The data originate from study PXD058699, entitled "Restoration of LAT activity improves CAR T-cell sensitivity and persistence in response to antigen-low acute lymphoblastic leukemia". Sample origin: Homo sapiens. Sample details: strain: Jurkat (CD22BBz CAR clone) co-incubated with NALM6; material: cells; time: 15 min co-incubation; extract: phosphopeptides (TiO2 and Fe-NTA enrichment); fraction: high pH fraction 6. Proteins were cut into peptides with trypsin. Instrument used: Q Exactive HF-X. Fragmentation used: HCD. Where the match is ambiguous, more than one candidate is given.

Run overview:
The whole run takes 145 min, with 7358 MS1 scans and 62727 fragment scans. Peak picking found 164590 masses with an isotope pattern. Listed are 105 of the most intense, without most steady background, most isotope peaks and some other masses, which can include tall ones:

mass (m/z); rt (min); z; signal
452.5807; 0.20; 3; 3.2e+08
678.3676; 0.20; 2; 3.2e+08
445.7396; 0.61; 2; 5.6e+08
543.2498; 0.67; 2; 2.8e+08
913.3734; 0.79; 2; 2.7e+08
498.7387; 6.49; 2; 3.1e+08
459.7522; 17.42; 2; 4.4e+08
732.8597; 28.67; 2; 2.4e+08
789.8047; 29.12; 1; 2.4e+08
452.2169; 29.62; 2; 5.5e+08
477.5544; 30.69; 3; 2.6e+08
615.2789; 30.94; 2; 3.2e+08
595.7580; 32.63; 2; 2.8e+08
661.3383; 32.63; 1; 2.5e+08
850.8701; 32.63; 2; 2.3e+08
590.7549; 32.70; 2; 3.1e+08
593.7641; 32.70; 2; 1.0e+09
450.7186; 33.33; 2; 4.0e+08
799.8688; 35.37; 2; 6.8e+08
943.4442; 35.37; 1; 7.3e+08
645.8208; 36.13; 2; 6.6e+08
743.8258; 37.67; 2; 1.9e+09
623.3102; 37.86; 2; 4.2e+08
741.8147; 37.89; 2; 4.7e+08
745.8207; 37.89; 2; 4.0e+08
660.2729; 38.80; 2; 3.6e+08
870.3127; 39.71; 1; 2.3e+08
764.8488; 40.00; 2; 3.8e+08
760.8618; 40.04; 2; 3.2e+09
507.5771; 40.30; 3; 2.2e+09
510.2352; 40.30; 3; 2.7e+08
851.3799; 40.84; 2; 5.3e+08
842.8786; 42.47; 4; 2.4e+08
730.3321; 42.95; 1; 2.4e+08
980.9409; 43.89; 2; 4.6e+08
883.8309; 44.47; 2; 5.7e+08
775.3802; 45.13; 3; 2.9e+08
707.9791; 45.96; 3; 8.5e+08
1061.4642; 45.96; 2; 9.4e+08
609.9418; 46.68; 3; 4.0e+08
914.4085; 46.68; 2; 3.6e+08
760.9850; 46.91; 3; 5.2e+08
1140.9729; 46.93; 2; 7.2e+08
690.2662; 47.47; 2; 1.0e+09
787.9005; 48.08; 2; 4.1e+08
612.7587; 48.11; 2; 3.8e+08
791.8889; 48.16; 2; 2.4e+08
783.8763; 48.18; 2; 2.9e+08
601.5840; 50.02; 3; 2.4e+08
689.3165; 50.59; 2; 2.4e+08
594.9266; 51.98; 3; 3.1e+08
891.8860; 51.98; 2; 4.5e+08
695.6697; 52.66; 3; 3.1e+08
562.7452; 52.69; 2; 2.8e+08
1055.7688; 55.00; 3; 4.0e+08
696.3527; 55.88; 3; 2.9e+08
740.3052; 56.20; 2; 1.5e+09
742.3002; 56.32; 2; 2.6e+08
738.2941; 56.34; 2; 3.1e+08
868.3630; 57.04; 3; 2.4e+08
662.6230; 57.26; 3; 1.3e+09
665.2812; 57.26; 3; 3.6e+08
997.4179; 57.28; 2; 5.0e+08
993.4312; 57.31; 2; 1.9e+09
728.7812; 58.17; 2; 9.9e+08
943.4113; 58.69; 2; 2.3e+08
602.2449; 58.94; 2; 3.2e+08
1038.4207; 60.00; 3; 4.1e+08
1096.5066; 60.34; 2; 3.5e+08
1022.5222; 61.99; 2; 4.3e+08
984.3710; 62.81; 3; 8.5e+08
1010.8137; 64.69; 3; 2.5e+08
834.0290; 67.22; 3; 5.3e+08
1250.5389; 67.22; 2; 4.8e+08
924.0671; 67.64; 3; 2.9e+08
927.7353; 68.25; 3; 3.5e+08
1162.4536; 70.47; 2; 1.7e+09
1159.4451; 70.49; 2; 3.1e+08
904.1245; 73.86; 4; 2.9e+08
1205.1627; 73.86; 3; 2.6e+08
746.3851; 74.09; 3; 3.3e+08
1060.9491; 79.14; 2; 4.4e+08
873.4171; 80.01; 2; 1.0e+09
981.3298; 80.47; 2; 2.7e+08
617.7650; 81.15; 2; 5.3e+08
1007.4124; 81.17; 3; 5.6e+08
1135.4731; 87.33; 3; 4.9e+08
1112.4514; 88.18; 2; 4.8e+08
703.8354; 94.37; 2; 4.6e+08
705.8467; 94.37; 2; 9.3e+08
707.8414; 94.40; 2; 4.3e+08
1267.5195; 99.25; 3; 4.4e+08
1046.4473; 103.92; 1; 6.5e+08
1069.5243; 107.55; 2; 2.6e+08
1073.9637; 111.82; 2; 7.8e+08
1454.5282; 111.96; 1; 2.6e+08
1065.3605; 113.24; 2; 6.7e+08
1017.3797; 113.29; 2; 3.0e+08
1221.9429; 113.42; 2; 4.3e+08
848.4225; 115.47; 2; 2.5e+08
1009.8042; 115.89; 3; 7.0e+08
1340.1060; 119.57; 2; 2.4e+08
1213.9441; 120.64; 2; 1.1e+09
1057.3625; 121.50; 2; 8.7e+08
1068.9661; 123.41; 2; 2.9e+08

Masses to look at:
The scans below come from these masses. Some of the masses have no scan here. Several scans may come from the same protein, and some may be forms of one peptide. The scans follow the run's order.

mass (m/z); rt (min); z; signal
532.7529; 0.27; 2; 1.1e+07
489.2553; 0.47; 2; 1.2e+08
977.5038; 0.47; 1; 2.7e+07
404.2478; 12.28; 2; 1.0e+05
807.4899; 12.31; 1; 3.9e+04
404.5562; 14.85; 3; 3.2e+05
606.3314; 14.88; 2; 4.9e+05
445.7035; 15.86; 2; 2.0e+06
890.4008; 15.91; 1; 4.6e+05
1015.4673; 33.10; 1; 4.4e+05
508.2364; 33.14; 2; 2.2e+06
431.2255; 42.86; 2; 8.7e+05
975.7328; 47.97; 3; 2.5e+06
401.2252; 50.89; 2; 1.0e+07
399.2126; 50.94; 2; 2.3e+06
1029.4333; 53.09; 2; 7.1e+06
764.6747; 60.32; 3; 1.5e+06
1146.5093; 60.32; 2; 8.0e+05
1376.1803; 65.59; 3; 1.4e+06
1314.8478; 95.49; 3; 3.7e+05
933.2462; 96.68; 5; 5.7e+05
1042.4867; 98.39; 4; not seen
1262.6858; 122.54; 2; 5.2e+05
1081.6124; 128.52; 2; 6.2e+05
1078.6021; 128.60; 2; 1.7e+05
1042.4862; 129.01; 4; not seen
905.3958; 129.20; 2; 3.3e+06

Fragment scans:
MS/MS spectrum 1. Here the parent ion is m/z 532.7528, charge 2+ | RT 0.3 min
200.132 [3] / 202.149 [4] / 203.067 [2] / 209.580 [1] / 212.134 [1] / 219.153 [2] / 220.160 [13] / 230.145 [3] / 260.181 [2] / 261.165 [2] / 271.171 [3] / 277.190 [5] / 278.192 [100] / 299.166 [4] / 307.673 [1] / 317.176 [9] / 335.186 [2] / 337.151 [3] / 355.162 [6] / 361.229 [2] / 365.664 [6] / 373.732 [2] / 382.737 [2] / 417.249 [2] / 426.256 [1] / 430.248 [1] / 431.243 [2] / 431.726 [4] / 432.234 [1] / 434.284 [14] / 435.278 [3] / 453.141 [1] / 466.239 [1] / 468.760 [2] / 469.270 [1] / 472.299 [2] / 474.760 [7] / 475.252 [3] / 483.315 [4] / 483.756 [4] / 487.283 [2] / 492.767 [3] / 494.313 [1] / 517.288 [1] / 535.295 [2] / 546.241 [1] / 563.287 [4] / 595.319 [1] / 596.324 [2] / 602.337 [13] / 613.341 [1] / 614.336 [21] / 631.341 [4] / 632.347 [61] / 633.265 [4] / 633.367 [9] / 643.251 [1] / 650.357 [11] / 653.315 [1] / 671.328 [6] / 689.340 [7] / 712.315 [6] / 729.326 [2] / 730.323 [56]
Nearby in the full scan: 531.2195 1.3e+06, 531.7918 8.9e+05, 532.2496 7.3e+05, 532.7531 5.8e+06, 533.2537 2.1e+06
Matched peaks: y(2) +PR[+6.0201] (278.192) | y(4) +ST[+79.9663] (546.241) | y(5) +S (633.265) | y(6) +P (730.323) | y(6)(2+) (365.664) | y(7)(2+) +K[+4.0251] (431.726) | b(2) +DS (203.067) | b(3) +K[+4.0251] (335.186) | b(4) +P (432.234) | y(2)-H2O (260.181) | y(2)-NH3 (261.165) | y(3)-H3PO4 (361.229) | y(5)-H3PO4 (535.295) | y(6)-H3PO4 (632.347) | y(6)-H2O (712.315) | y(7)-H3PO4(2+) (382.737) | y(8)-H3PO4(2+) (426.256) | y(8)-H2O(2+) (466.239) | b(3)-H2O (317.176) | b(7)-H3PO4 (689.340) | int SK[+4.0251]-H2O (202.149) | int SK[+4.0251] (220.160) | int PSST[+79.9663] (453.141)
Likeliest peptide: DSK[+4.0251]PSST[+79.9663]PR[+6.0201] [probable]; alternatively DSK[+4.0251]PSS[+79.9663]TPR[+6.0201] [outside chance]
Localization is not certain.
Source protein: Nucleophosmin (NPM1, P06748)

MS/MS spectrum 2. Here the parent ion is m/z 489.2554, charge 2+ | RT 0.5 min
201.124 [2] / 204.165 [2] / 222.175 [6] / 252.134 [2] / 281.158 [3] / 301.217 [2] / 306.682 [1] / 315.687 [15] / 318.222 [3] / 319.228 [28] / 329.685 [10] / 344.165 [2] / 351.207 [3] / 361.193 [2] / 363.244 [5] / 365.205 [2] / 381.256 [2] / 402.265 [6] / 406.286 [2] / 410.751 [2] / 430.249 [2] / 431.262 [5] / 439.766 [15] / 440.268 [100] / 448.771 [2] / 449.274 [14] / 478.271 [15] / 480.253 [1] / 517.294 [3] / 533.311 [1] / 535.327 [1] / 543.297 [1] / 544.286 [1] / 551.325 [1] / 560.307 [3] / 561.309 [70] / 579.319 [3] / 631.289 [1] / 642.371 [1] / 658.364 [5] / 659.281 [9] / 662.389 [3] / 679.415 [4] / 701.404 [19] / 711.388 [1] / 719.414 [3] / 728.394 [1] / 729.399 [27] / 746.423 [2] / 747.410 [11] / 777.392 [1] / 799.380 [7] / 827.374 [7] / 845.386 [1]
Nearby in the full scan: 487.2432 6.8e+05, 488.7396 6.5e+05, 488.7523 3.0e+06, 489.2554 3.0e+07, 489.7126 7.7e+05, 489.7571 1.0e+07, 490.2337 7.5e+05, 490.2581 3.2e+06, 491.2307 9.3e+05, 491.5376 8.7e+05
Matched peaks: y(2) +AK[+4.0251] (222.175) | y(3) +P (319.228) | y(6) +R[+6.0201]DT[+79.9663] (777.392) | b(2) +SI (201.124) | b(3) +R[+6.0201] (363.244) | b(4) +D (478.271) | b(5) +T[+79.9663] (659.281) | b(7) +PA (827.374) | y(2)-H2O (204.165) | y(3)-H2O (301.217) | y(4)-H3PO4 (402.265) | y(5)-H3PO4 (517.294) | y(6)-H3PO4 (679.415) | b(5)-H3PO4 (561.309) | b(5)-H3PO4(2+) (281.158) | b(6)-H3PO4 (658.364) | b(6)-H3PO4(2+) (329.685) | b(7)-H3PO4 (729.399) | b(7)-H3PO4(2+) (365.205) | a(5) (631.289) | a(7) (799.380) | precursor-H3PO4(2+) (440.268) | precursor-H2O(2+) (480.253)
Likeliest peptide: SIR[+6.0201]DT[+79.9663]PAK[+4.0251] [secure]
Source protein: Nucleophosmin (NPM1, P06748)

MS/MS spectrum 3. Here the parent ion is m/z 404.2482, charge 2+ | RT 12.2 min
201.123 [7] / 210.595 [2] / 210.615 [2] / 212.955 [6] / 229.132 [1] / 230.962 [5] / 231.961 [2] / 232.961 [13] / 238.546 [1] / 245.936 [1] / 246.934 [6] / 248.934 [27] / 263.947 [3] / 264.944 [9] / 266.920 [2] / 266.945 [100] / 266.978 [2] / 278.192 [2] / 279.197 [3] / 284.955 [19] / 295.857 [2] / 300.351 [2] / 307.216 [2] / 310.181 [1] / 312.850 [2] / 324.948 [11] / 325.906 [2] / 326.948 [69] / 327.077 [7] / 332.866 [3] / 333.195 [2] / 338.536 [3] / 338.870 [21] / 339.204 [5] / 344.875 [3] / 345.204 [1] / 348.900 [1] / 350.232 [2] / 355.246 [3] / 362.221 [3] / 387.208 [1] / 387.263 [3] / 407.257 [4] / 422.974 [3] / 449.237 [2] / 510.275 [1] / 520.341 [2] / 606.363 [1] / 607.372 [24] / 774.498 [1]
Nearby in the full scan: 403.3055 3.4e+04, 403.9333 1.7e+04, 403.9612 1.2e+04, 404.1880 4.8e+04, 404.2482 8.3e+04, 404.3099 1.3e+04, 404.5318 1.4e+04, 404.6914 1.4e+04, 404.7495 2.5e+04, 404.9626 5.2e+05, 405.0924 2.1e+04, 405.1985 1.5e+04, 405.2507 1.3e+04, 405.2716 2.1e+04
Matched peaks: y(3) +GAK[+4.0251] (279.197) | y(4) +A (350.232) | y(5) +G (407.257) | y(6) +L (520.341) | y(7) +S (607.372) | b(2) +TV (201.123)
Likeliest peptide: TVSLGAGAK[+4.0251] [probable]
Source protein: Nucleophosmin (NPM1, P06748)

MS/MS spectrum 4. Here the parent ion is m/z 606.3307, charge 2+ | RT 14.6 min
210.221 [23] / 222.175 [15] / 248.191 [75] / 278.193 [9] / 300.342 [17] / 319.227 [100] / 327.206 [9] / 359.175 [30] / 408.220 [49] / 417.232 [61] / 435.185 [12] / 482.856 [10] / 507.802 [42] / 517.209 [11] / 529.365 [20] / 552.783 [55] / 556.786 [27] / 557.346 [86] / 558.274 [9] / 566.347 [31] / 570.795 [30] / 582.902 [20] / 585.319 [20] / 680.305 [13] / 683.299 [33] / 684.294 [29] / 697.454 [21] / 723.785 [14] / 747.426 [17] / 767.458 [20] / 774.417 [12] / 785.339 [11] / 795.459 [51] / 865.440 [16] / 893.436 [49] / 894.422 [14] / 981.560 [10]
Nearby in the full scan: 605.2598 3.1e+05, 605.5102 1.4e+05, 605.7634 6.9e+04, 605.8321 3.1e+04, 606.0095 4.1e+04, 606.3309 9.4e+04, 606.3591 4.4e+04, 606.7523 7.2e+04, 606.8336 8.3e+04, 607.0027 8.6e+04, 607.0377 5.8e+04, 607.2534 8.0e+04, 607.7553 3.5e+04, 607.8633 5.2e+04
Matched peaks: y(2) +AK[+4.0251] (222.175) | y(3) +P (319.227) | y(5) +PL (529.365) | y(7) +PA (697.454) | b(7) (683.299) | b(9) +PL (893.436) | b(5)-H3PO4 (417.232) | b(7)-H3PO4 (585.319) | b(9)-H3PO4 (795.459) | a(9) (865.440) | precursor-H3PO4(2+) (557.346)
Likeliest peptide: AR[+6.0201]GGS[+79.9663]PAPLPAK[+4.0251] [favoured]
Source protein: BRD4-interacting chromatin-remodeling complex-associated protein (BICRA, Q9NZM4), if the peptide is right

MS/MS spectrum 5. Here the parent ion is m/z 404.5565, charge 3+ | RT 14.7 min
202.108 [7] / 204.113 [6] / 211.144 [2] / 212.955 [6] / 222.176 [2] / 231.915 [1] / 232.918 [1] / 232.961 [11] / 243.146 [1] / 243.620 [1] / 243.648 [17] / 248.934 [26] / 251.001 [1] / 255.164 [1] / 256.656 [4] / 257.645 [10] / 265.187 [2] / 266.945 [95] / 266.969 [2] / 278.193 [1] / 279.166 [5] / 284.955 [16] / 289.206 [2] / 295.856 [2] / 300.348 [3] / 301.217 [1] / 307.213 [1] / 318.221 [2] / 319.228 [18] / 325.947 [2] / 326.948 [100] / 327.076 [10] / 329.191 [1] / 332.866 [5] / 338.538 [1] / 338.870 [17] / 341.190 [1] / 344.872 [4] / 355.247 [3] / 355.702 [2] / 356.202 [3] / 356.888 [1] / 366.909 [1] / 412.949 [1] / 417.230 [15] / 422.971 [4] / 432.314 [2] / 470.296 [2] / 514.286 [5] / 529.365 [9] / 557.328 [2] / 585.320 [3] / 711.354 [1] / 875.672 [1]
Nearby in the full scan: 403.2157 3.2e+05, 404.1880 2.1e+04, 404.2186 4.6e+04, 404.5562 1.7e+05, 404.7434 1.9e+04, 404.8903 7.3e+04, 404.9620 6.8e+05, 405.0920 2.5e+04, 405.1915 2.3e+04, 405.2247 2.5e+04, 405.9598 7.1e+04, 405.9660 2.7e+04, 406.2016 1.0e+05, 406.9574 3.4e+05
Matched peaks: y(2) +AK[+4.0251] (222.176) | y(3) +P (319.228) | y(4) +L (432.314) | y(5) +P (529.365) | y(5)(2+) (265.187) | y(3)-H2O (301.217) | b(5)-H3PO4 (417.230) | b(6)-H3PO4 (514.286) | b(6)-H3PO4(2+) (257.645) | b(7)-H3PO4 (585.320)
Likeliest peptide: AR[+6.0201]GGS[+79.9663]PAPLPAK[+4.0251] [probable]
Source protein: BRD4-interacting chromatin-remodeling complex-associated protein (BICRA, Q9NZM4)

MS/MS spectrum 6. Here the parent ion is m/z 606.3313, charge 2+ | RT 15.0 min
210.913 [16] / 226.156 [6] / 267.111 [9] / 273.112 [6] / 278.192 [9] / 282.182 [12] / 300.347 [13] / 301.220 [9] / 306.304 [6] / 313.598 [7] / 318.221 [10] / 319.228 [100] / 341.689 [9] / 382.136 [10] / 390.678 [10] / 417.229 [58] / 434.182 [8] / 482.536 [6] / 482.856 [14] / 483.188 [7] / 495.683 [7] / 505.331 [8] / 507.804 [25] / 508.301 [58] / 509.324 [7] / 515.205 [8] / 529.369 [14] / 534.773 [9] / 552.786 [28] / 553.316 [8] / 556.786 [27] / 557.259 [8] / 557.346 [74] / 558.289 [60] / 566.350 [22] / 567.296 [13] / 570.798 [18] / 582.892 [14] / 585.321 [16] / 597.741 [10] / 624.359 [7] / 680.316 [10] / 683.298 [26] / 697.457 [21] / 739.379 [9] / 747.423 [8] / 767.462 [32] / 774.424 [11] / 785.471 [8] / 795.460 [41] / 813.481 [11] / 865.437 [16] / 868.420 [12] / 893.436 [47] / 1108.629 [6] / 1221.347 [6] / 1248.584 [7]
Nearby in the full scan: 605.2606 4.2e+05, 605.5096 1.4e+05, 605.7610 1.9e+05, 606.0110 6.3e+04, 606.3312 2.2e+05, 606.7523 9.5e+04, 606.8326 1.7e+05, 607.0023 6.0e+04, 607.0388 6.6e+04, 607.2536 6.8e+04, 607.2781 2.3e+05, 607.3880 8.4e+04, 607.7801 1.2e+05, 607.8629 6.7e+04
Matched peaks: y(3) +PAK[+4.0251] (319.228) | y(5) +PL (529.369) | y(7) +PA (697.457) | b(5) (515.205) | b(7) +PA (683.298) | b(8)(2+) +P (390.678) | b(9) +L (893.436) | y(3)-H2O (301.220) | b(5)-H3PO4 (417.229) | b(7)-H3PO4 (585.321) | b(8)-H3PO4(2+) (341.689) | b(9)-H3PO4 (795.460) | a(9) (865.437) | precursor-H3PO4(2+) (557.346) | int APL (282.182)
Likeliest peptide: AR[+6.0201]GGS[+79.9663]PAPLPAK[+4.0251] [favoured]
Source protein: BRD4-interacting chromatin-remodeling complex-associated protein (BICRA, Q9NZM4), if the peptide is right

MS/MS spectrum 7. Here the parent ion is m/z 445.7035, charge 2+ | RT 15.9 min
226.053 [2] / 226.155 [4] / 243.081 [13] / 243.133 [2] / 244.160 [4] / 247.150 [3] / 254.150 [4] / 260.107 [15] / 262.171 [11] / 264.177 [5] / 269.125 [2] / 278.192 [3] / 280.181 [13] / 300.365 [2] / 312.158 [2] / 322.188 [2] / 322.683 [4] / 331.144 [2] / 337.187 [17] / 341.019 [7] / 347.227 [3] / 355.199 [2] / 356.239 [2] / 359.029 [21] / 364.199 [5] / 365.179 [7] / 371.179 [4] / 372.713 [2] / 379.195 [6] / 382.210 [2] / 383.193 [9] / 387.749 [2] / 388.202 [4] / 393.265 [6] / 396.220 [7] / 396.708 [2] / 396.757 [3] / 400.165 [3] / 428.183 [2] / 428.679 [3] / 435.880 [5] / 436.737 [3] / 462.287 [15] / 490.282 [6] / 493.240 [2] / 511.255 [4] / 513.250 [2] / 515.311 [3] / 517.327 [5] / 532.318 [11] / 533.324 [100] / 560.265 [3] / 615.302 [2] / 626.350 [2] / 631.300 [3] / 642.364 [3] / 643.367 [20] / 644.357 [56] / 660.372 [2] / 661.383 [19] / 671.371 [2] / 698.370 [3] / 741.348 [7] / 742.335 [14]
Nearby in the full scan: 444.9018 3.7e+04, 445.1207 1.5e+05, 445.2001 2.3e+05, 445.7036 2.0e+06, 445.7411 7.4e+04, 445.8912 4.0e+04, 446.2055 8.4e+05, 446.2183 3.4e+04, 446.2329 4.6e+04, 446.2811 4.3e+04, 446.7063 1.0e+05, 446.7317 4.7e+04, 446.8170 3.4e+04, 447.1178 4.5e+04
Matched peaks: y(2) +EK[+4.0251] (280.181) | y(3) +I (393.265) | y(4) +S[+79.9663] (560.265) | y(5) +A (631.300) | b(2) +MQ (260.107) | b(3) +A (331.144) | y(2)-H2O (262.171) | y(4)-H3PO4 (462.287) | y(5)-H3PO4 (533.324) | y(6)-H3PO4 (661.383) | y(6)-H2O (741.348) | y(6)-NH3 (742.335) | y(6)-H2O(2+) (371.179) | b(2)-NH3 (243.081) | b(4)-H3PO4 (400.165) | b(5)-H3PO4 (513.250) | int IE (243.133)
Likeliest peptide: MQAS[+79.9663]IEK[+4.0251] [secure]
Source protein: Nucleophosmin (NPM1, P06748)

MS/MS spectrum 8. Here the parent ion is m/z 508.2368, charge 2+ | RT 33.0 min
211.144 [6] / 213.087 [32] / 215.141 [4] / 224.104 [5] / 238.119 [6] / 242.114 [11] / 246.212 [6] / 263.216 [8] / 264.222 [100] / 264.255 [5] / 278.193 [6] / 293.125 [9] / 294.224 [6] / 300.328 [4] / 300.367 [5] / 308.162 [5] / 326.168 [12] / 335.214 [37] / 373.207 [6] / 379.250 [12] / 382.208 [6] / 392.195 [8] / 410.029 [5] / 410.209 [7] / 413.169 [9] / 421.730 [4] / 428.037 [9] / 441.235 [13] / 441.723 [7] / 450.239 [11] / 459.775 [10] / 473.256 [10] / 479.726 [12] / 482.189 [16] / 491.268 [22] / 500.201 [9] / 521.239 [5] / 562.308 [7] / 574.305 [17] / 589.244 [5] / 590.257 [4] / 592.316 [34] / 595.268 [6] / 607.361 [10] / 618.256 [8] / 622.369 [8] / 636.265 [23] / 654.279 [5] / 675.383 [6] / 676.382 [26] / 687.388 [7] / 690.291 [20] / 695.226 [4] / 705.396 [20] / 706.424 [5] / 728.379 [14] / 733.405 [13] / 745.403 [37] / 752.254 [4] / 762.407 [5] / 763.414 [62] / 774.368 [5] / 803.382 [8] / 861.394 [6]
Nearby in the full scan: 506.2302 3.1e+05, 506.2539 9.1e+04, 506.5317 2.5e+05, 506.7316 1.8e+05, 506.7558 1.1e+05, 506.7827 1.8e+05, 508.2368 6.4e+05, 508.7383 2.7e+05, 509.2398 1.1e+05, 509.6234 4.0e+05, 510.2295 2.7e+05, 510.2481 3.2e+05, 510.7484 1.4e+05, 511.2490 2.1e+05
Matched peaks: y(2) +IK[+4.0251] (264.222) | y(3) +D (379.250) | y(5) +VE (607.361) | y(6) +S[+79.9663] (774.368) | y(7) +S (861.394) | y(8)(2+) +P (479.726) | b(3) +GPS (242.114) | b(7) (752.254) | y(2)-H2O (246.212) | y(4)-NH3 (491.268) | y(6)-H3PO4 (676.382) | y(7)-H3PO4 (763.414) | y(7)-H3PO4(2+) (382.208) | b(3)-H2O (224.104) | b(5)-H3PO4 (410.209) | b(7)-H3PO4 (654.279) | int PSS[+79.9663]VED (695.226)
Likeliest peptide: GPSS[+79.9663]VEDIK[+4.0251] [secure]
Source protein: Nucleophosmin (NPM1, P06748)

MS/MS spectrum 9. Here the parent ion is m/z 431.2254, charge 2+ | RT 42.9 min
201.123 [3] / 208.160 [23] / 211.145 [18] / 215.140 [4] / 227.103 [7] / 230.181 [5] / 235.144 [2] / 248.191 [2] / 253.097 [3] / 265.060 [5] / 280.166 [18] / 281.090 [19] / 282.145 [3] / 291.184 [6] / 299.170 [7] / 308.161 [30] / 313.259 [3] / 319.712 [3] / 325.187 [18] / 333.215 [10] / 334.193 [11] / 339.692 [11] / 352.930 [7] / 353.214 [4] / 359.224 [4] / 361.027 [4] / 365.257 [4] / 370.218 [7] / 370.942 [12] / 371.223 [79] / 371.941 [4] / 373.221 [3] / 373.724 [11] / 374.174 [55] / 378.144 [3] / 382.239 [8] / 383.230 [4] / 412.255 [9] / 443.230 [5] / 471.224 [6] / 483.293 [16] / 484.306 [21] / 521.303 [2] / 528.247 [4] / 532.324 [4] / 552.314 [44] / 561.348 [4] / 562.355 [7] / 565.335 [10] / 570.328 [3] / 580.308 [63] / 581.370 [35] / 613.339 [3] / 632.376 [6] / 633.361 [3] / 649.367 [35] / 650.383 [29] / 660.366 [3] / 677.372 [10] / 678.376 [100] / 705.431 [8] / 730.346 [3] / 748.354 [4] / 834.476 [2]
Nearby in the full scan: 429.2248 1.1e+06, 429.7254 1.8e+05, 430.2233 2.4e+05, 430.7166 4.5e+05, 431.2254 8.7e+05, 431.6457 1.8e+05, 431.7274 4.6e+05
Matched peaks: y(2) +GK[+4.0251] (208.160) | y(3) +Y (371.223) | y(4) +I (484.306) | y(5)(2+) +P (291.184) | y(6) +S[+79.9663] (748.354) | b(2) +IS[+79.9663] (281.090) | b(3) +P (378.144) | y(3)-H2O (353.214) | y(6)-H3PO4 (650.383) | y(6)-H2O (730.346) | b(3)-H3PO4 (280.166) | b(6)-H3PO4 (613.339) | a(2) (253.097) | precursor-H3PO4(2+) (382.239)
Likeliest peptide: IS[+79.9663]PIYGK[+4.0251] [secure]
Source protein: Fanconi anemia group J protein (BRIP1, Q9BX63)

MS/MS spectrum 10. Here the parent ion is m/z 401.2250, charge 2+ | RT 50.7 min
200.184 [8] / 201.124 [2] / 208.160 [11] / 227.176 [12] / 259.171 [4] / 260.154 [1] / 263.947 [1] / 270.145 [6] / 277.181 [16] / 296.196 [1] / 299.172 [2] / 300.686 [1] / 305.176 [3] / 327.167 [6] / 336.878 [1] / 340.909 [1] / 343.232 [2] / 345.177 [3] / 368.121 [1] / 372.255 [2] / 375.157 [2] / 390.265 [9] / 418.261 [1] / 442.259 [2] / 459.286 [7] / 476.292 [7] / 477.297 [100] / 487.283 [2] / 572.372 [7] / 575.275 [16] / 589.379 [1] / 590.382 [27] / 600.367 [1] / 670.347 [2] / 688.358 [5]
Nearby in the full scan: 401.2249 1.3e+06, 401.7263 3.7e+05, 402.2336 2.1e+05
Matched peaks: y(2) +GK[+4.0251] (208.160) | y(3) +S[+79.9663] (375.157) | y(5) +SI (575.275) | y(6) +L (688.358) | b(2) +LL (227.176) | y(3)-H3PO4 (277.181) | y(4)-H3PO4 (390.265) | y(5)-H3PO4 (477.297) | y(6)-H3PO4 (590.382) | y(6)-H2O (670.347) | b(3)-H2O (296.196) | int LS (201.124) | int SIS[+79.9663] (368.121)
Likeliest peptide: LLSIS[+79.9663]GK[+4.0251] [favoured]; alternatively LLSLS[+79.9663]GK[+4.0251] [outside chance]
The sequence fits with Ile and with Leu.
Source protein: Nucleophosmin (NPM1, P06748) (or a close relative)

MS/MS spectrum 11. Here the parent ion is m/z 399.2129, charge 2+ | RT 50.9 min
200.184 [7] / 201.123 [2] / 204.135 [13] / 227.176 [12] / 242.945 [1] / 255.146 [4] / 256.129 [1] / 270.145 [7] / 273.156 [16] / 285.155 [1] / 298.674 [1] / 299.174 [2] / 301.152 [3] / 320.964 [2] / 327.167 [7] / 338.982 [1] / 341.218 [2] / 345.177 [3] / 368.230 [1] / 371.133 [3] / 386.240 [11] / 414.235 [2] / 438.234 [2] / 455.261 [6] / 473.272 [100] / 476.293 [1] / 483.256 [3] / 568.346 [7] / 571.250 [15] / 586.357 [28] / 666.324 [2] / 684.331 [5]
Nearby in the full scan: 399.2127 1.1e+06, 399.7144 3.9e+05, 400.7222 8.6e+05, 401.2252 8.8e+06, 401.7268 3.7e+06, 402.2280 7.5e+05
Matched peaks: y(2) +GK (204.135) | y(3) +S[+79.9663] (371.133) | y(5) +SI (571.250) | y(6) +L (684.331) | b(2) +LL (227.176) | y(3)-H3PO4 (273.156) | y(4)-H3PO4 (386.240) | y(5)-H3PO4 (473.272) | y(6)-H3PO4 (586.357) | y(6)-H2O (666.324) | int LS (201.123)
Likeliest peptide: LLSIS[+79.9663]GK [uncertain]; alternatively LLSLS[+79.9663]GK [outside chance]
The sequence fits with Ile and with Leu.
Source protein: Nucleophosmin (NPM1, P06748) (or a close relative)

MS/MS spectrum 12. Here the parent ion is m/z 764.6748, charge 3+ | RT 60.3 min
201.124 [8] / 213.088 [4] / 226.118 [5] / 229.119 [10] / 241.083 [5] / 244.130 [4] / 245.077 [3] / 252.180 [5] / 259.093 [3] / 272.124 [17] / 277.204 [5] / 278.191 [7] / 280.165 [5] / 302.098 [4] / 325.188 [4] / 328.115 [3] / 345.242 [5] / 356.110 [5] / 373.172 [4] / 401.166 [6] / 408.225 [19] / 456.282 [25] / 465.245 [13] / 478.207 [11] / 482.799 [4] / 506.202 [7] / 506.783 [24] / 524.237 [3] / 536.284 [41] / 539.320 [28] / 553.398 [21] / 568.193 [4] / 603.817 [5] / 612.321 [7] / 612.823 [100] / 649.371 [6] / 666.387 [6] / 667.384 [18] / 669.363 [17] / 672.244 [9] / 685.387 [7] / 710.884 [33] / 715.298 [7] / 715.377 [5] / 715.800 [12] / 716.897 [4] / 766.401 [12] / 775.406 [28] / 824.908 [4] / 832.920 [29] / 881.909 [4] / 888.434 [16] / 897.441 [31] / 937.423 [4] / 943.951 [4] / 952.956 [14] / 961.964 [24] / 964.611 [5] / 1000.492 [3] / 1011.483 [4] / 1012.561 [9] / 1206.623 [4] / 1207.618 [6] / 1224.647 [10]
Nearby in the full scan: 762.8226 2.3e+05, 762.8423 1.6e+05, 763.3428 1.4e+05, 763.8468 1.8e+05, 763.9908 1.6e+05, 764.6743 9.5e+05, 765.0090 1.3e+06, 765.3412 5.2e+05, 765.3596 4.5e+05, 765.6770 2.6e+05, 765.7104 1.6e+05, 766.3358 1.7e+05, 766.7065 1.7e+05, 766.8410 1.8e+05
Matched peaks: y(2) +PR[+6.0201] (278.191) | y(4) +IR[+6.0201] (553.398) | y(4)(2+) (277.204) | y(8) (1012.561) | y(8)(2+) (506.783) | y(10) +PD (1224.647) | y(10)(2+) (612.823) | y(11)(2+) +I (669.363) | y(14)(2+) +DET[+79.9663] (881.909) | b(3) +GDV (272.124) | b(4) +E (401.166) | y(10)-H2O (1206.623) | y(10)-NH3 (1207.618) | y(10)-H2O(2+) (603.817) | y(12)-H3PO4(2+) (710.884) | y(13)-H3PO4(2+) (775.406) | y(14)-H3PO4(2+) (832.920) | y(15)-H3PO4(2+) (897.441) | y(15)-H2O(2+) (937.423) | y(16)-H3PO4(2+) (961.964) | y(17)-H3PO4(2+) (1011.483) | a(3) (244.130) | a(4) (373.172) | int VE-CO (201.124) | int PD (213.088) | int VE (229.119) | int EE-H2O (241.083) | int ED (245.077) | int EE (259.093) | int PDSEQD (672.244)
Likeliest peptide: GDVEEDET[+79.9663]IPDSEQDIR[+6.0201]PR[+6.0201] [secure]
Source protein: Transportin-1 (TNPO1, Q92973)

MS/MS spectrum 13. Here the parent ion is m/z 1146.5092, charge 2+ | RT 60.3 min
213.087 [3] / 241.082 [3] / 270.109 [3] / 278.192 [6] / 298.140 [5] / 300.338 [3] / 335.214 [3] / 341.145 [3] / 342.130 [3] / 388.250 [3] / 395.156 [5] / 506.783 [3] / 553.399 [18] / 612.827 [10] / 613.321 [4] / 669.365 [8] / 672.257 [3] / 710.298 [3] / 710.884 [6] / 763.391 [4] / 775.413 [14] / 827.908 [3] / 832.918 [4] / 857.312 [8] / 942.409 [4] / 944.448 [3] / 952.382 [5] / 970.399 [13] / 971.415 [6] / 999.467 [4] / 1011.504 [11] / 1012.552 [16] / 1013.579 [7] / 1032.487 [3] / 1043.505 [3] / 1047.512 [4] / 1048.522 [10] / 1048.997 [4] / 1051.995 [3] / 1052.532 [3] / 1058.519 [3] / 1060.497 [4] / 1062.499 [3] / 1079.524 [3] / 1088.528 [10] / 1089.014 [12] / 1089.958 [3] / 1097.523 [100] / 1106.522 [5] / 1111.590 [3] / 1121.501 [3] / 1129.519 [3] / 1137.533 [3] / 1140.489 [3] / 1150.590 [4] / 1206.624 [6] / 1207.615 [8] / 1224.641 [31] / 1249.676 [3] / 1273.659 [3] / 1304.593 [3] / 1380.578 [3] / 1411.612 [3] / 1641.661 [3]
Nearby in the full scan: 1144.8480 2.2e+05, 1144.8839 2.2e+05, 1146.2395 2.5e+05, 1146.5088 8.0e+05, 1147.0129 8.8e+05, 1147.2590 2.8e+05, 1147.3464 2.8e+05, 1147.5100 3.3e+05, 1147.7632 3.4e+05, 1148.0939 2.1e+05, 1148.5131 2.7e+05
Same neutral mass as scan 12, in a different charge state and at about the same time. Recurring here: that scan's y(2), y(4), y(8), y(10), y(10)(2+) and y(11)(2+).
Matched peaks: y(2) +PR[+6.0201] (278.192) | y(4) +IR[+6.0201] (553.399) | y(8) (1012.552) | y(10) +PD (1224.641) | y(10)(2+) (612.827) | y(11)(2+) +I (669.365) | y(17)(2+) (1060.497) | y(10)-H2O (1206.624) | y(10)-NH3 (1207.615) | y(12)-H3PO4(2+) (710.884) | y(13)-H3PO4(2+) (775.413) | y(14)-H3PO4(2+) (832.918) | y(17)-H3PO4(2+) (1011.504) | b(8)-H3PO4 (857.312) | b(9)-H3PO4 (970.399) | b(15)-H3PO4 (1641.661) | precursor-H3PO4(2+) (1097.523) | int PD (213.087)
Likeliest peptide: GDVEEDET[+79.9663]IPDSEQDIR[+6.0201]PR[+6.0201] [secure]
Source protein: Transportin-1 (TNPO1, Q92973)

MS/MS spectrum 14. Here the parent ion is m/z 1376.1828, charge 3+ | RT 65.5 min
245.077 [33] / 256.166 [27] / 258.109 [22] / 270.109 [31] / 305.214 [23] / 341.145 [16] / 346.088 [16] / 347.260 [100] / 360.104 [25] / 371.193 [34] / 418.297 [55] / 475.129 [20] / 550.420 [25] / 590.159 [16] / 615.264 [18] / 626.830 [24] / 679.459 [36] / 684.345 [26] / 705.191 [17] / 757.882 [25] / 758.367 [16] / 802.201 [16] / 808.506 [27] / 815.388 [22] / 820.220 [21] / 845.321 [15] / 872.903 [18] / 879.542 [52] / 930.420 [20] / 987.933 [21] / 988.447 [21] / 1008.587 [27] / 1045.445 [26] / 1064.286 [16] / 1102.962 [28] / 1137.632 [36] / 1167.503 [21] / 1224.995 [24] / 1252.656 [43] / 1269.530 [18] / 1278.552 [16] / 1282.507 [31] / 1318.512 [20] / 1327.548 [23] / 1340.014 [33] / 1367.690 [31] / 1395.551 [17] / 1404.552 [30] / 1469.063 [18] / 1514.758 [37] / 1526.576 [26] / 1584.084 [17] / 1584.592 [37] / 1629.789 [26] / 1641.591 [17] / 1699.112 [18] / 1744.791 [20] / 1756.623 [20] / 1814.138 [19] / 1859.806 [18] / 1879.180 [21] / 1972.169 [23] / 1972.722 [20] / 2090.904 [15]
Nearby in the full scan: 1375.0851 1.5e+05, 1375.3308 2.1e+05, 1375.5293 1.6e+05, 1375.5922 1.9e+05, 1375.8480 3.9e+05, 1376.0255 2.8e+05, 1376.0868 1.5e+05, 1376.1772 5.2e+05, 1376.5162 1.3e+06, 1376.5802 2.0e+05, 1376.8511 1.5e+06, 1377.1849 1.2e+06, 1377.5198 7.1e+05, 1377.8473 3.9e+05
Matched peaks: y(3) +PVK[+4.0251] (347.260) | y(4) +A (418.297) | y(5) +K[+4.0251] (550.420) | y(6) +E (679.459) | y(7) +E (808.506) | y(8) +A (879.542) | y(9) +E (1008.587) | y(10) +E (1137.632) | y(11) +D (1252.656) | y(11)(2+) (626.830) | y(12) +D (1367.690) | y(12)(2+) (684.345) | y(13) +F (1514.758) | y(13)(2+) (757.882) | y(14) +D (1629.789) | y(14)(2+) (815.388) | y(15) +D (1744.791) | y(15)(2+) (872.903) | y(16) +D (1859.806) | y(16)(2+) (930.420) | y(17)(2+) +D (987.933) | y(18)(2+) +D (1045.445) | y(19)(2+) +D (1102.962) | y(21)(2+) +DE (1224.995) | y(22)(2+) +D (1282.507) | y(23)(2+) +D (1340.014) | y(24)(2+) +E (1404.552) | y(25)(2+) +E (1469.063) | y(26)(2+) +D (1526.576) | y(27)(2+) +D (1584.084) | y(28)(2+) +D (1641.591) | y(29)(2+) +D (1699.112) | y(30)(2+) +D (1756.623) | y(31)(2+) +D (1814.138) | b(3) +LAA (256.166) | b(4) +D (371.193) | b(6) +ED (615.264) | b(8) +DD (845.321) | y(24)-H2O(2+) (1395.551) | int DE (245.077) | int AAD (258.109) | int DDD (346.088) | int DED (360.104) | int DEDD (475.129) | y(27)(2+) 13C (1584.592)
Likeliest peptide: LAADEDDDDDDEEDDDEDDDDDDFDDEEAEEK[+4.0251]APVK[+4.0251] [secure]
Source protein: Nucleophosmin (NPM1, P06748)

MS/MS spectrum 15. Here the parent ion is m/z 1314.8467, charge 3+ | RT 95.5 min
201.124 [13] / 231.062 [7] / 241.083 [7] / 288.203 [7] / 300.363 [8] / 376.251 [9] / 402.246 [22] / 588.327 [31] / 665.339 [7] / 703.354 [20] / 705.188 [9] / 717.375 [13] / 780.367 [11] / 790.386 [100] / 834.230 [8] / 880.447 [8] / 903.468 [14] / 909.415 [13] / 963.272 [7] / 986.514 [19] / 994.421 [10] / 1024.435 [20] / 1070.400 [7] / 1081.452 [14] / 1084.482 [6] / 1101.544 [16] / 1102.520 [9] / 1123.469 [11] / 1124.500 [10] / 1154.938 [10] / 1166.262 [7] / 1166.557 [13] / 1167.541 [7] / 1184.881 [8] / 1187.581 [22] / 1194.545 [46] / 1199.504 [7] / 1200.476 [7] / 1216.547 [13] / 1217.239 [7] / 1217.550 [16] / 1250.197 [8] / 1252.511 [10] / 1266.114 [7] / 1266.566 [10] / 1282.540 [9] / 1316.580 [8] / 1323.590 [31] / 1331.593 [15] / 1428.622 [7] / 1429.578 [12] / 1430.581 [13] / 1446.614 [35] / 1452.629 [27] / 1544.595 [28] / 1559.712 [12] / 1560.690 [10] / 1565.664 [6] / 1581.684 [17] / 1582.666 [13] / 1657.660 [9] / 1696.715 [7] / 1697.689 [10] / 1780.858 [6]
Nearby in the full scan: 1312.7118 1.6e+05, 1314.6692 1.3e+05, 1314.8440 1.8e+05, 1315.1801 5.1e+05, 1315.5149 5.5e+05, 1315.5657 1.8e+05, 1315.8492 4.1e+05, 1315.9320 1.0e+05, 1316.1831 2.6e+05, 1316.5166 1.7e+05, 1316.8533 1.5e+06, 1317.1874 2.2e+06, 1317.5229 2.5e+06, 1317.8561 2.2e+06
Matched peaks: y(2) +LR (288.203) | y(3) +N (402.246) | y(4) +W (588.327) | y(5) +D (703.354) | y(6) +S (790.386) | y(7) +I (903.468) | y(8) +T[+79.9663] (1084.482) | y(9) +D (1199.504) | y(11) +DD (1429.578) | y(12) +D (1544.595) | y(13) +I (1657.660) | b(2) +TV (201.124) | b(6) (665.339) | b(7) +D (780.367) | b(8) +E (909.415) | b(9) +D (1024.435) | b(10) +G (1081.452) | b(11) +I (1194.545) | b(12) +E (1323.590) | b(13) +E (1452.629) | b(14) +E (1581.684) | b(15) +D (1696.715) | y(8)-H3PO4 (986.514) | y(9)-H3PO4 (1101.544) | y(10)-H3PO4 (1216.547) | y(11)-H3PO4 (1331.593) | y(12)-H3PO4 (1446.614) | y(13)-H3PO4 (1559.712) | b(19)-NH3(2+) (1070.400) | int DD (231.062) | y(10)-H3PO4 13C (1217.550) | y(11) 13C (1430.581)
Likeliest peptide: TVAQQHDEDGIEEEDDDDDEIDDDDT[+79.9663]ISDWNLR [secure]
Source protein: Transportin-1 (TNPO1, Q92973)

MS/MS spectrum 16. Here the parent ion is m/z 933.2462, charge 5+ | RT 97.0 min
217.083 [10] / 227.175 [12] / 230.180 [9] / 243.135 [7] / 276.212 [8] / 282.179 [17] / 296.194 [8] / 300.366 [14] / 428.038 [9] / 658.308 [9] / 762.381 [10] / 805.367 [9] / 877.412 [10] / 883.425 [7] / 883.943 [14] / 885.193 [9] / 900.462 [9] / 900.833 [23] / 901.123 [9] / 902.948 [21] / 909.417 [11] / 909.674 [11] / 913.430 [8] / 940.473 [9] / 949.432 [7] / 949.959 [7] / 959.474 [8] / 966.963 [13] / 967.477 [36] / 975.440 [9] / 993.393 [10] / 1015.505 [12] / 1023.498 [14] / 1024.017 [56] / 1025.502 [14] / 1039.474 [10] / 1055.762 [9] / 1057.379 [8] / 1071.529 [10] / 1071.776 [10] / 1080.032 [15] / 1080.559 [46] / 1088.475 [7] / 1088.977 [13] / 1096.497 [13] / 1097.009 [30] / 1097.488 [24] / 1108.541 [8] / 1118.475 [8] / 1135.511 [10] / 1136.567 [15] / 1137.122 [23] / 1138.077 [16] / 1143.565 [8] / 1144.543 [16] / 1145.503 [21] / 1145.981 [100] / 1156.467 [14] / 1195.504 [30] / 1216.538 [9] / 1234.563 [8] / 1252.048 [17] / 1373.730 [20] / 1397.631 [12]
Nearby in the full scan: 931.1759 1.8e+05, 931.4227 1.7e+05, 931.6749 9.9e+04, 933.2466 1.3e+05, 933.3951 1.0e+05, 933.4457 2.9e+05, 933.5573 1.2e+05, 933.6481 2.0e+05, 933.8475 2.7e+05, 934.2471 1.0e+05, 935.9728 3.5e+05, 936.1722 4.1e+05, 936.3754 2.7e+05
Matched peaks: y(2) +MK[+4.0251] (282.179) | y(6) (762.381) | y(7) +D (877.412) | y(10) +PAV (1144.543) | y(12) +PK[+4.0251] (1373.730) | y(16)(2+) (902.948) | y(17)(2+) +E (967.477) | y(18)(2+) +L (1024.017) | y(19)(2+) +I (1080.559) | y(20)(2+) +I (1137.122) | y(30)(3+) (1143.565) | b(2) +R[+6.0201]L (276.212) | b(5) +S[+79.9663]SQ (658.308) | b(6) +F (805.367) | b(10) (1234.563) | b(11) +Y (1397.631) | b(18)(2+) (1088.475) | b(19)(2+) +D (1145.981) | b(20)(2+) +V (1195.504) | b(21)(2+) +I (1252.048) | y(18)-NH3(2+) (1015.505) | b(9)-NH3 (1118.475) | b(10)-H3PO4 (1136.567) | b(10)-H2O (1216.538) | b(18)-H3PO4(2+) (1039.474) | int II (227.175) | int PK[+4.0251] (230.180) | int LE (243.135) | int YK[+4.0251] (296.194) | b(18)(2+) 13C (1088.977)
Likeliest peptide: R[+6.0201]LS[+79.9663]SQFENSVYK[+4.0251]GDDDDEDVIILEENSTPK[+4.0251]PAVDHDIDMK[+4.0251] [uncertain]; alternatively R[+6.0201]LSS[+79.9663]QFENSVYK[+4.0251]GDDDDEDVIILEENSTPK[+4.0251]PAVDHDIDMK[+4.0251] [outside chance]
Localization is not certain.
Source protein: MORC family CW-type zinc finger protein 3 (MORC3, Q14149)

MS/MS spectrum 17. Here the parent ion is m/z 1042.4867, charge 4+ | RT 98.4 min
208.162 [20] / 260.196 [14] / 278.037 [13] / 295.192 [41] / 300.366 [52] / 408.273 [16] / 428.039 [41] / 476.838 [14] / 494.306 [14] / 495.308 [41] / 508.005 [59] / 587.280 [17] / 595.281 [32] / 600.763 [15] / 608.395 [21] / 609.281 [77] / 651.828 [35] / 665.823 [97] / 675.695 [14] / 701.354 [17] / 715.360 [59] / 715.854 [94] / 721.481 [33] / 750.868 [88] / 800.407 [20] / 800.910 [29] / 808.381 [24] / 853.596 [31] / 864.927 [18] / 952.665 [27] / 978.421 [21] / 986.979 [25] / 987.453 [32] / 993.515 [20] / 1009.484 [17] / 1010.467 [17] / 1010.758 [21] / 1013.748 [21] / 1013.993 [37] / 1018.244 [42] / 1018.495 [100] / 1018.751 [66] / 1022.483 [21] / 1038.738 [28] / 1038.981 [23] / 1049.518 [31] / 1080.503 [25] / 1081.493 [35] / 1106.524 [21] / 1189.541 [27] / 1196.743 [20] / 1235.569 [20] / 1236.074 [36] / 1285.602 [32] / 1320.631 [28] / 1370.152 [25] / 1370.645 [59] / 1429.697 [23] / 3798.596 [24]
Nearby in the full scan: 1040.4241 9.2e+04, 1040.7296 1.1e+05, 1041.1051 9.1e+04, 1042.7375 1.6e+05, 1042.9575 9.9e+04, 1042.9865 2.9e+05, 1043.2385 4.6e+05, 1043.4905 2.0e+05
Matched peaks: y(2) +GK[+4.0251] (208.162) | y(3) +S (295.192) | y(4) +I (408.273) | y(5) +S (495.308) | y(6) +L (608.395) | y(7) +L (721.481) | y(8) +K[+4.0251] (853.596) | y(9) +V (952.665) | y(9)(2+) (476.838) | y(11) +ED (1196.743) | b(8) (808.381) | b(11) +SGQ (1080.503) | b(12)(2+) +H (609.281) | b(13)(2+) +L (665.823) | b(14) +V (1429.697) | b(14)(2+) (715.360) | b(15)(2+) +A (750.868) | b(16)(2+) +V (800.407) | b(17)(2+) +E (864.927) | b(19)(2+) +ED (986.979) | b(20)(2+) +A (1022.483) | y(20)-H3PO4(2+) (1106.524) | y(22)-H3PO4(2+) (1235.569) | y(24)-H3PO4(2+) (1320.631) | y(25)-H3PO4(2+) (1370.152) | b(12)-NH3(2+) (600.763) | b(16)(2+) 13C (800.910) | y(22)-H3PO4(2+) 13C (1236.074) | y(25)-H3PO4(2+) 13C (1370.645)
Likeliest peptide: C[+57.0215]GSGPVHISGQHLVAVEEDAES[+79.9663]EDEEEEDVK[+4.0251]LLSISGK[+4.0251] [secure]
Source protein: Nucleophosmin (NPM1, P06748)

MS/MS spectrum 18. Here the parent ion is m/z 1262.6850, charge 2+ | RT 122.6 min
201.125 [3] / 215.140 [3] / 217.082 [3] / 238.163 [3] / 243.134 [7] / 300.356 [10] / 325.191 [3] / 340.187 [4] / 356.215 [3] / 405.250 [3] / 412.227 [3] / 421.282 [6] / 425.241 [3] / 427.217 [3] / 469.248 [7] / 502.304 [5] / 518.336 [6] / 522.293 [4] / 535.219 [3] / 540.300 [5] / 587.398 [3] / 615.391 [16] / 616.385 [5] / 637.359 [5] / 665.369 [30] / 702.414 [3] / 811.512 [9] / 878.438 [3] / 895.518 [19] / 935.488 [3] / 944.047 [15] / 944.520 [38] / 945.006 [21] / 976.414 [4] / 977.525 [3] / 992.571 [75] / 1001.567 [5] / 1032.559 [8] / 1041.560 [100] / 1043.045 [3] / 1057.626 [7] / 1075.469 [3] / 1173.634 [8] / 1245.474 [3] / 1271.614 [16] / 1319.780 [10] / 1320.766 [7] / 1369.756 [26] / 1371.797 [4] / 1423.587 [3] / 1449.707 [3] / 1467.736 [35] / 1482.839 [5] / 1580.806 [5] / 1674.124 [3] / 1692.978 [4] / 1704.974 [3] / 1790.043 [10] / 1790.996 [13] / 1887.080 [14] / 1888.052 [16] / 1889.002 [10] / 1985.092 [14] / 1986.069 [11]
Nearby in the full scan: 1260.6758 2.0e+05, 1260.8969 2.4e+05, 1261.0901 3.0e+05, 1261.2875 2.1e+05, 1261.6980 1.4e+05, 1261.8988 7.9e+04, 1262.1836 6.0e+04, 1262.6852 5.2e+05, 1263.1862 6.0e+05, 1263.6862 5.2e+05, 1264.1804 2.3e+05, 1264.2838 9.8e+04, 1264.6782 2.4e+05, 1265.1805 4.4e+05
Matched peaks: y(2) +GR[+6.0201] (238.163) | y(3) +S (325.191) | y(4) +S (412.227) | y(5) +G (469.248) | y(7) +PV (665.369) | y(10) +S[+79.9663]GS (976.414) | y(11) +V (1075.469) | y(13) +PV (1271.614) | y(15) +PV (1467.736) | y(16) +L (1580.806) | y(19)(2+) +PPL (944.520) | y(20) +P (1985.092) | y(21)(2+) +P (1041.560) | b(2) +LE (243.134) | b(3) +L (356.215) | b(5) +SP (540.300) | b(6) +P (637.359) | b(10) (1057.626) | y(10)-H3PO4 (878.438) | y(11)-H3PO4 (977.525) | y(13)-H3PO4 (1173.634) | y(15)-H3PO4 (1369.756) | y(15)-H2O (1449.707) | y(16)-H3PO4 (1482.839) | y(18)-H3PO4 (1692.978) | y(19)-H3PO4 (1790.043) | y(19)-H3PO4(2+) (895.518) | y(19)-H2O(2+) (935.488) | y(20)-H3PO4 (1887.080) | y(20)-H3PO4(2+) (944.047) | y(21)-H3PO4(2+) (992.571) | y(21)-H2O(2+) (1032.559) | b(4)-H2O (425.241) | b(5)-H2O (522.293) | a(2) (215.140) | int LS (201.125) | int PPPL (405.250) | int PPLL (421.282) | int ELSP (427.217) | int PPPPL (502.304) | int PPPLL (518.336) | int PPPPLL (615.391)
Likeliest peptide: LELSPPPPLLPVPVVS[+79.9663]GSPVGSSGR[+6.0201] [uncertain]; alternatively LELSPPPPLLPVPVVSGS[+79.9663]PVGSSGR[+6.0201] [uncertain]
Localization is not certain.
Source protein: Isoform 2 of Solute carrier family 35 member B1 (SLC35B1, P78383-2)

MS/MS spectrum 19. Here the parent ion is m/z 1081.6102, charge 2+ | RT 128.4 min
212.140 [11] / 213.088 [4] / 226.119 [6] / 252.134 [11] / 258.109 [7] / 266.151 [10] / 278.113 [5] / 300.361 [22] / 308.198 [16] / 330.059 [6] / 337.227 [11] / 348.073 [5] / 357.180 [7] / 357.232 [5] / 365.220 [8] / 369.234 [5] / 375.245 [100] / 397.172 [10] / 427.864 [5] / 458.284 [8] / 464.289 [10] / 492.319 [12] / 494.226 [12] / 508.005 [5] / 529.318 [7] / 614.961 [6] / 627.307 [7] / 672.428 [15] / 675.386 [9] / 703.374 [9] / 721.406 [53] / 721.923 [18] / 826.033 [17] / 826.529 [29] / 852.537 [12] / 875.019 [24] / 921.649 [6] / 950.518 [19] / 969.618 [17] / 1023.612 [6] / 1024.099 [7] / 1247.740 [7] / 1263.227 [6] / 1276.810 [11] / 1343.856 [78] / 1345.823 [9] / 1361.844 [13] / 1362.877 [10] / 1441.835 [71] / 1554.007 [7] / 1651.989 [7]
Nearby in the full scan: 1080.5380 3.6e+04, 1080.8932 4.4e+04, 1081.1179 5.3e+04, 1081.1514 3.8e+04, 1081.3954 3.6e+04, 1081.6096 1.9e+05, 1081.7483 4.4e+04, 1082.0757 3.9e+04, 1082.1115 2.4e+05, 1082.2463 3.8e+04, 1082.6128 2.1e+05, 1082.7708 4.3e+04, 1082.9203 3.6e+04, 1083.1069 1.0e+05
Matched peaks: y(3) +PPR[+6.0201] (375.245) | y(5) +AT[+79.9663] (627.307) | y(8) +PLI (950.518) | y(11) +LLA (1247.740) | y(13) +PP (1441.835) | y(13)(2+) (721.406) | y(15) +PL (1651.989) | y(16)(2+) +P (875.019) | b(2) +QE (258.109) | b(3) +V (357.180) | y(4)-H3PO4 (458.284) | y(5)-H3PO4 (529.318) | y(8)-H3PO4 (852.537) | y(13)-H3PO4 (1343.856) | y(13)-H3PO4(2+) (672.428) | y(15)-H3PO4 (1554.007) | y(16)-H3PO4(2+) (826.033) | b(4)-NH3 (397.172) | b(5)-NH3 (494.226) | b(7)-H2O (703.374) | int GPP (252.134) | int PPL (308.198) | int GPPL (365.220) | int PPLLA (492.319) | y(16)-H3PO4(2+) 13C (826.529)
Likeliest peptide: QEVGPPLPPLLAPLIAT[+79.9663]PPR[+6.0201] [secure]
Source protein: Little elongation complex subunit 1 (ICE1, Q9Y2F5)

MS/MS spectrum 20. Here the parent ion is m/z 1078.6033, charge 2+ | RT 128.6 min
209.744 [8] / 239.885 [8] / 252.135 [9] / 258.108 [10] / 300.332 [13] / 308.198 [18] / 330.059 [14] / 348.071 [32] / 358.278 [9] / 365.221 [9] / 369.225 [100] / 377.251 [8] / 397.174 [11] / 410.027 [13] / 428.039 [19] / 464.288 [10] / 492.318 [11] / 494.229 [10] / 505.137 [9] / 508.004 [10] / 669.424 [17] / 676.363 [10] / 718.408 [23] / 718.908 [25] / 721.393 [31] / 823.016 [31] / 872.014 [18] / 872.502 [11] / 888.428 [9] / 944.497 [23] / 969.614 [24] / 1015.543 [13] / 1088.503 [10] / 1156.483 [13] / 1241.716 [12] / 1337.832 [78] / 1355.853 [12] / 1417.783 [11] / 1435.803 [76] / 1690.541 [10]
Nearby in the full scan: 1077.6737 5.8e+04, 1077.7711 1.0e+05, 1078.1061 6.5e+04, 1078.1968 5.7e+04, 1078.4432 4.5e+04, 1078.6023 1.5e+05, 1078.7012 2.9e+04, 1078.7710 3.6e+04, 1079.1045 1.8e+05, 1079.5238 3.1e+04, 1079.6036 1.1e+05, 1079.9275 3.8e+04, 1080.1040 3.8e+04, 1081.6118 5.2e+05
Compared with scan 19, this peptide measures about 6.01 Da lighter. The peaks in common include that scan's b(2). Shifted by that mass, divided by the ion's charge: scan 19's y(3) to 369.225, y(8) to 944.497, y(11) to 1241.716, y(13) to 1435.803, y(13)(2+) to 718.408.
Matched peaks: y(3) +PPR (369.225) | y(8) (944.497) | y(9) +A (1015.543) | y(11) +LL (1241.716) | y(13) +PP (1435.803) | y(13)(2+) (718.408) | y(16)(2+) +PPL (872.014) | b(2) +QE (258.108) | b(7) (721.393) | y(13)-H3PO4 (1337.832) | y(13)-H2O (1417.783) | y(13)-H3PO4(2+) (669.424) | y(16)-H3PO4(2+) (823.016) | b(4)-NH3 (397.174) | b(5)-NH3 (494.229) | int GPP (252.135) | int PPL (308.198) | int GPPL (365.221) | int PPLLA (492.318) | y(13)(2+) 13C (718.908)
Likeliest peptide: QEVGPPLPPLLAPLIAT[+79.9663]PPR [probable]
Source protein: Little elongation complex subunit 1 (ICE1, Q9Y2F5)

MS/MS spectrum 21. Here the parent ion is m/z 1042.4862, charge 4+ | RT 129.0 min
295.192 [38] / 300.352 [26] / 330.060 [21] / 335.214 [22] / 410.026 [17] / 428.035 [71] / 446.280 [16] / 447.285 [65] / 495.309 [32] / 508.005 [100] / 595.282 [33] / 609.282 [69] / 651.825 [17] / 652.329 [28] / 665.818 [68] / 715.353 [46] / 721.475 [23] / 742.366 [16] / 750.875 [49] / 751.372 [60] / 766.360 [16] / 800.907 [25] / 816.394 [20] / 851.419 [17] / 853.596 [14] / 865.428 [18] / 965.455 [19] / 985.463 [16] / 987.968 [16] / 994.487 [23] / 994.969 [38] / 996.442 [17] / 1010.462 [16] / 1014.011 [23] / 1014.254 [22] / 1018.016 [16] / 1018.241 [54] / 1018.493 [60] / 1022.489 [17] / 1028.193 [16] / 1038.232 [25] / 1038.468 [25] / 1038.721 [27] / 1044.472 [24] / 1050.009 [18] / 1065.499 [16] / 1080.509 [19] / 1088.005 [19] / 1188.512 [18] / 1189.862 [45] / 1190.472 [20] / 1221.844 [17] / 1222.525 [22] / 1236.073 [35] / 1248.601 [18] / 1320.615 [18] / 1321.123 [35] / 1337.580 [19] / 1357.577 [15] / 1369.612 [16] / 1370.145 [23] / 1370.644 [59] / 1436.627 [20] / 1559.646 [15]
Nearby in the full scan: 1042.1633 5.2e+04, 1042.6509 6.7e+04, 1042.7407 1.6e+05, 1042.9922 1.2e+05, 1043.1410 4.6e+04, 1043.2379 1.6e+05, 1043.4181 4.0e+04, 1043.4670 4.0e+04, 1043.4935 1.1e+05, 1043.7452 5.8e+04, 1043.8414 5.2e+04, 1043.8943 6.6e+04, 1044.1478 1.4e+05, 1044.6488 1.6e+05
The same precursor as scan 17, but 31 min later. Shared peaks include that scan's b(13)(2+), b(14)(2+), b(15)(2+), b(20)(2+), y(3), y(5), y(7) and y(8).
Matched peaks: y(3) +SGK[+4.0251] (295.192) | y(5) +SI (495.309) | y(7) +LL (721.475) | y(8) +K[+4.0251] (853.596) | y(24)(2+) (1369.612) | b(11) (1080.509) | b(12)(2+) +H (609.282) | b(13)(2+) +L (665.818) | b(14)(2+) +V (715.353) | b(15)(2+) +A (750.875) | b(20)(2+) (1022.489) | b(36)(3+) (1320.615) | y(25)-H3PO4(2+) (1370.145) | b(15)-NH3(2+) (742.366) | precursor-NH3(4+) (1038.232) | b(15)(2+) 13C (751.372) | y(25)-H3PO4(2+) 13C (1370.644)
Likeliest peptide: C[+57.0215]GSGPVHISGQHLVAVEEDAES[+79.9663]EDEEEEDVK[+4.0251]LLSISGK[+4.0251] [probable]
Source protein: Nucleophosmin (NPM1, P06748)

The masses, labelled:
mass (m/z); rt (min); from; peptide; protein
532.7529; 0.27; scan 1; DSK[+4.0251]PSST[+79.9663]PR[+6.0201] (site uncertain); NPM1
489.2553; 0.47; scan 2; SIR[+6.0201]DT[+79.9663]PAK[+4.0251]; NPM1
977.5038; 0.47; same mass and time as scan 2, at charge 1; SIR[+6.0201]DT[+79.9663]PAK[+4.0251]; NPM1
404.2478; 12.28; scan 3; TVSLGAGAK[+4.0251]; NPM1
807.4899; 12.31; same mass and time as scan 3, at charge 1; TVSLGAGAK[+4.0251]; NPM1
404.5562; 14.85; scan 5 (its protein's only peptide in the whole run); AR[+6.0201]GGS[+79.9663]PAPLPAK[+4.0251]; BICRA (rests on one peptide)
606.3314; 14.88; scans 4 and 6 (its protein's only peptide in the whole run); AR[+6.0201]GGS[+79.9663]PAPLPAK[+4.0251] (uncertain); BICRA, if the peptide is right (rests on one peptide)
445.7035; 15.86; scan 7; MQAS[+79.9663]IEK[+4.0251]; NPM1
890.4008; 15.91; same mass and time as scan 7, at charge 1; MQAS[+79.9663]IEK[+4.0251]; NPM1
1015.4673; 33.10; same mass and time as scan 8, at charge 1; GPSS[+79.9663]VEDIK[+4.0251]; NPM1
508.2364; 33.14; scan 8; GPSS[+79.9663]VEDIK[+4.0251]; NPM1
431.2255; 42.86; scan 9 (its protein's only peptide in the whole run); IS[+79.9663]PIYGK[+4.0251]; BRIP1 (rests on one peptide)
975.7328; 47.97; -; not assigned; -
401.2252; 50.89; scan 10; LLSIS[+79.9663]GK[+4.0251] (I or L uncertain); NPM1 (or a close relative)
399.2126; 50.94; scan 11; LLSIS[+79.9663]GK (I or L uncertain); NPM1 (or a close relative)
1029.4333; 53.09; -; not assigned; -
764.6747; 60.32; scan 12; GDVEEDET[+79.9663]IPDSEQDIR[+6.0201]PR[+6.0201]; TNPO1
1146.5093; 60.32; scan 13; GDVEEDET[+79.9663]IPDSEQDIR[+6.0201]PR[+6.0201]; TNPO1
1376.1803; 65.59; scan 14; LAADEDDDDDDEEDDDEDDDDDDFDDEEAEEK[+4.0251]APVK[+4.0251]; NPM1
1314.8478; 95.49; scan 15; TVAQQHDEDGIEEEDDDDDEIDDDDT[+79.9663]ISDWNLR; TNPO1
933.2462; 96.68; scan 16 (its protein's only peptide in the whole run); R[+6.0201]LS[+79.9663]SQFENSVYK[+4.0251]GDDDDEDVIILEENSTPK[+4.0251]PAVDHDIDMK[+4.0251] (site uncertain); MORC3 (rests on one peptide)
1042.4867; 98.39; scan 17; C[+57.0215]GSGPVHISGQHLVAVEEDAES[+79.9663]EDEEEEDVK[+4.0251]LLSISGK[+4.0251]; NPM1
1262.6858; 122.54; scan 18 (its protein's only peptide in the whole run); LELSPPPPLLPVPVVS[+79.9663]GSPVGSSGR[+6.0201] (site uncertain); SLC35B1 (rests on one peptide)
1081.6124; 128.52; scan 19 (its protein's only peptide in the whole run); QEVGPPLPPLLAPLIAT[+79.9663]PPR[+6.0201]; ICE1 (rests on one peptide)
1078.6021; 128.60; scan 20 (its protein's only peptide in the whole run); QEVGPPLPPLLAPLIAT[+79.9663]PPR; ICE1 (rests on one peptide)
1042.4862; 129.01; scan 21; C[+57.0215]GSGPVHISGQHLVAVEEDAES[+79.9663]EDEEEEDVK[+4.0251]LLSISGK[+4.0251]; NPM1
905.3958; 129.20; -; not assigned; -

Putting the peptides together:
- Scans 1, 2, 3, 7, 8, 10, 11, 14, 17 and 21: 8 peptides of Nucleophosmin (NPM1, P06748). These scans cover residues 46-54, 104-141, 158-193, 195-202, 213-221, 240-248 and 251-257 of its 294 residues. 1 of the peptides could also come from a close relative.
- Scans 12, 13 and 15: 2 peptides of Transportin-1 (TNPO1, Q92973). These scans cover residues 328-346 and 352-384 of its 898 residues.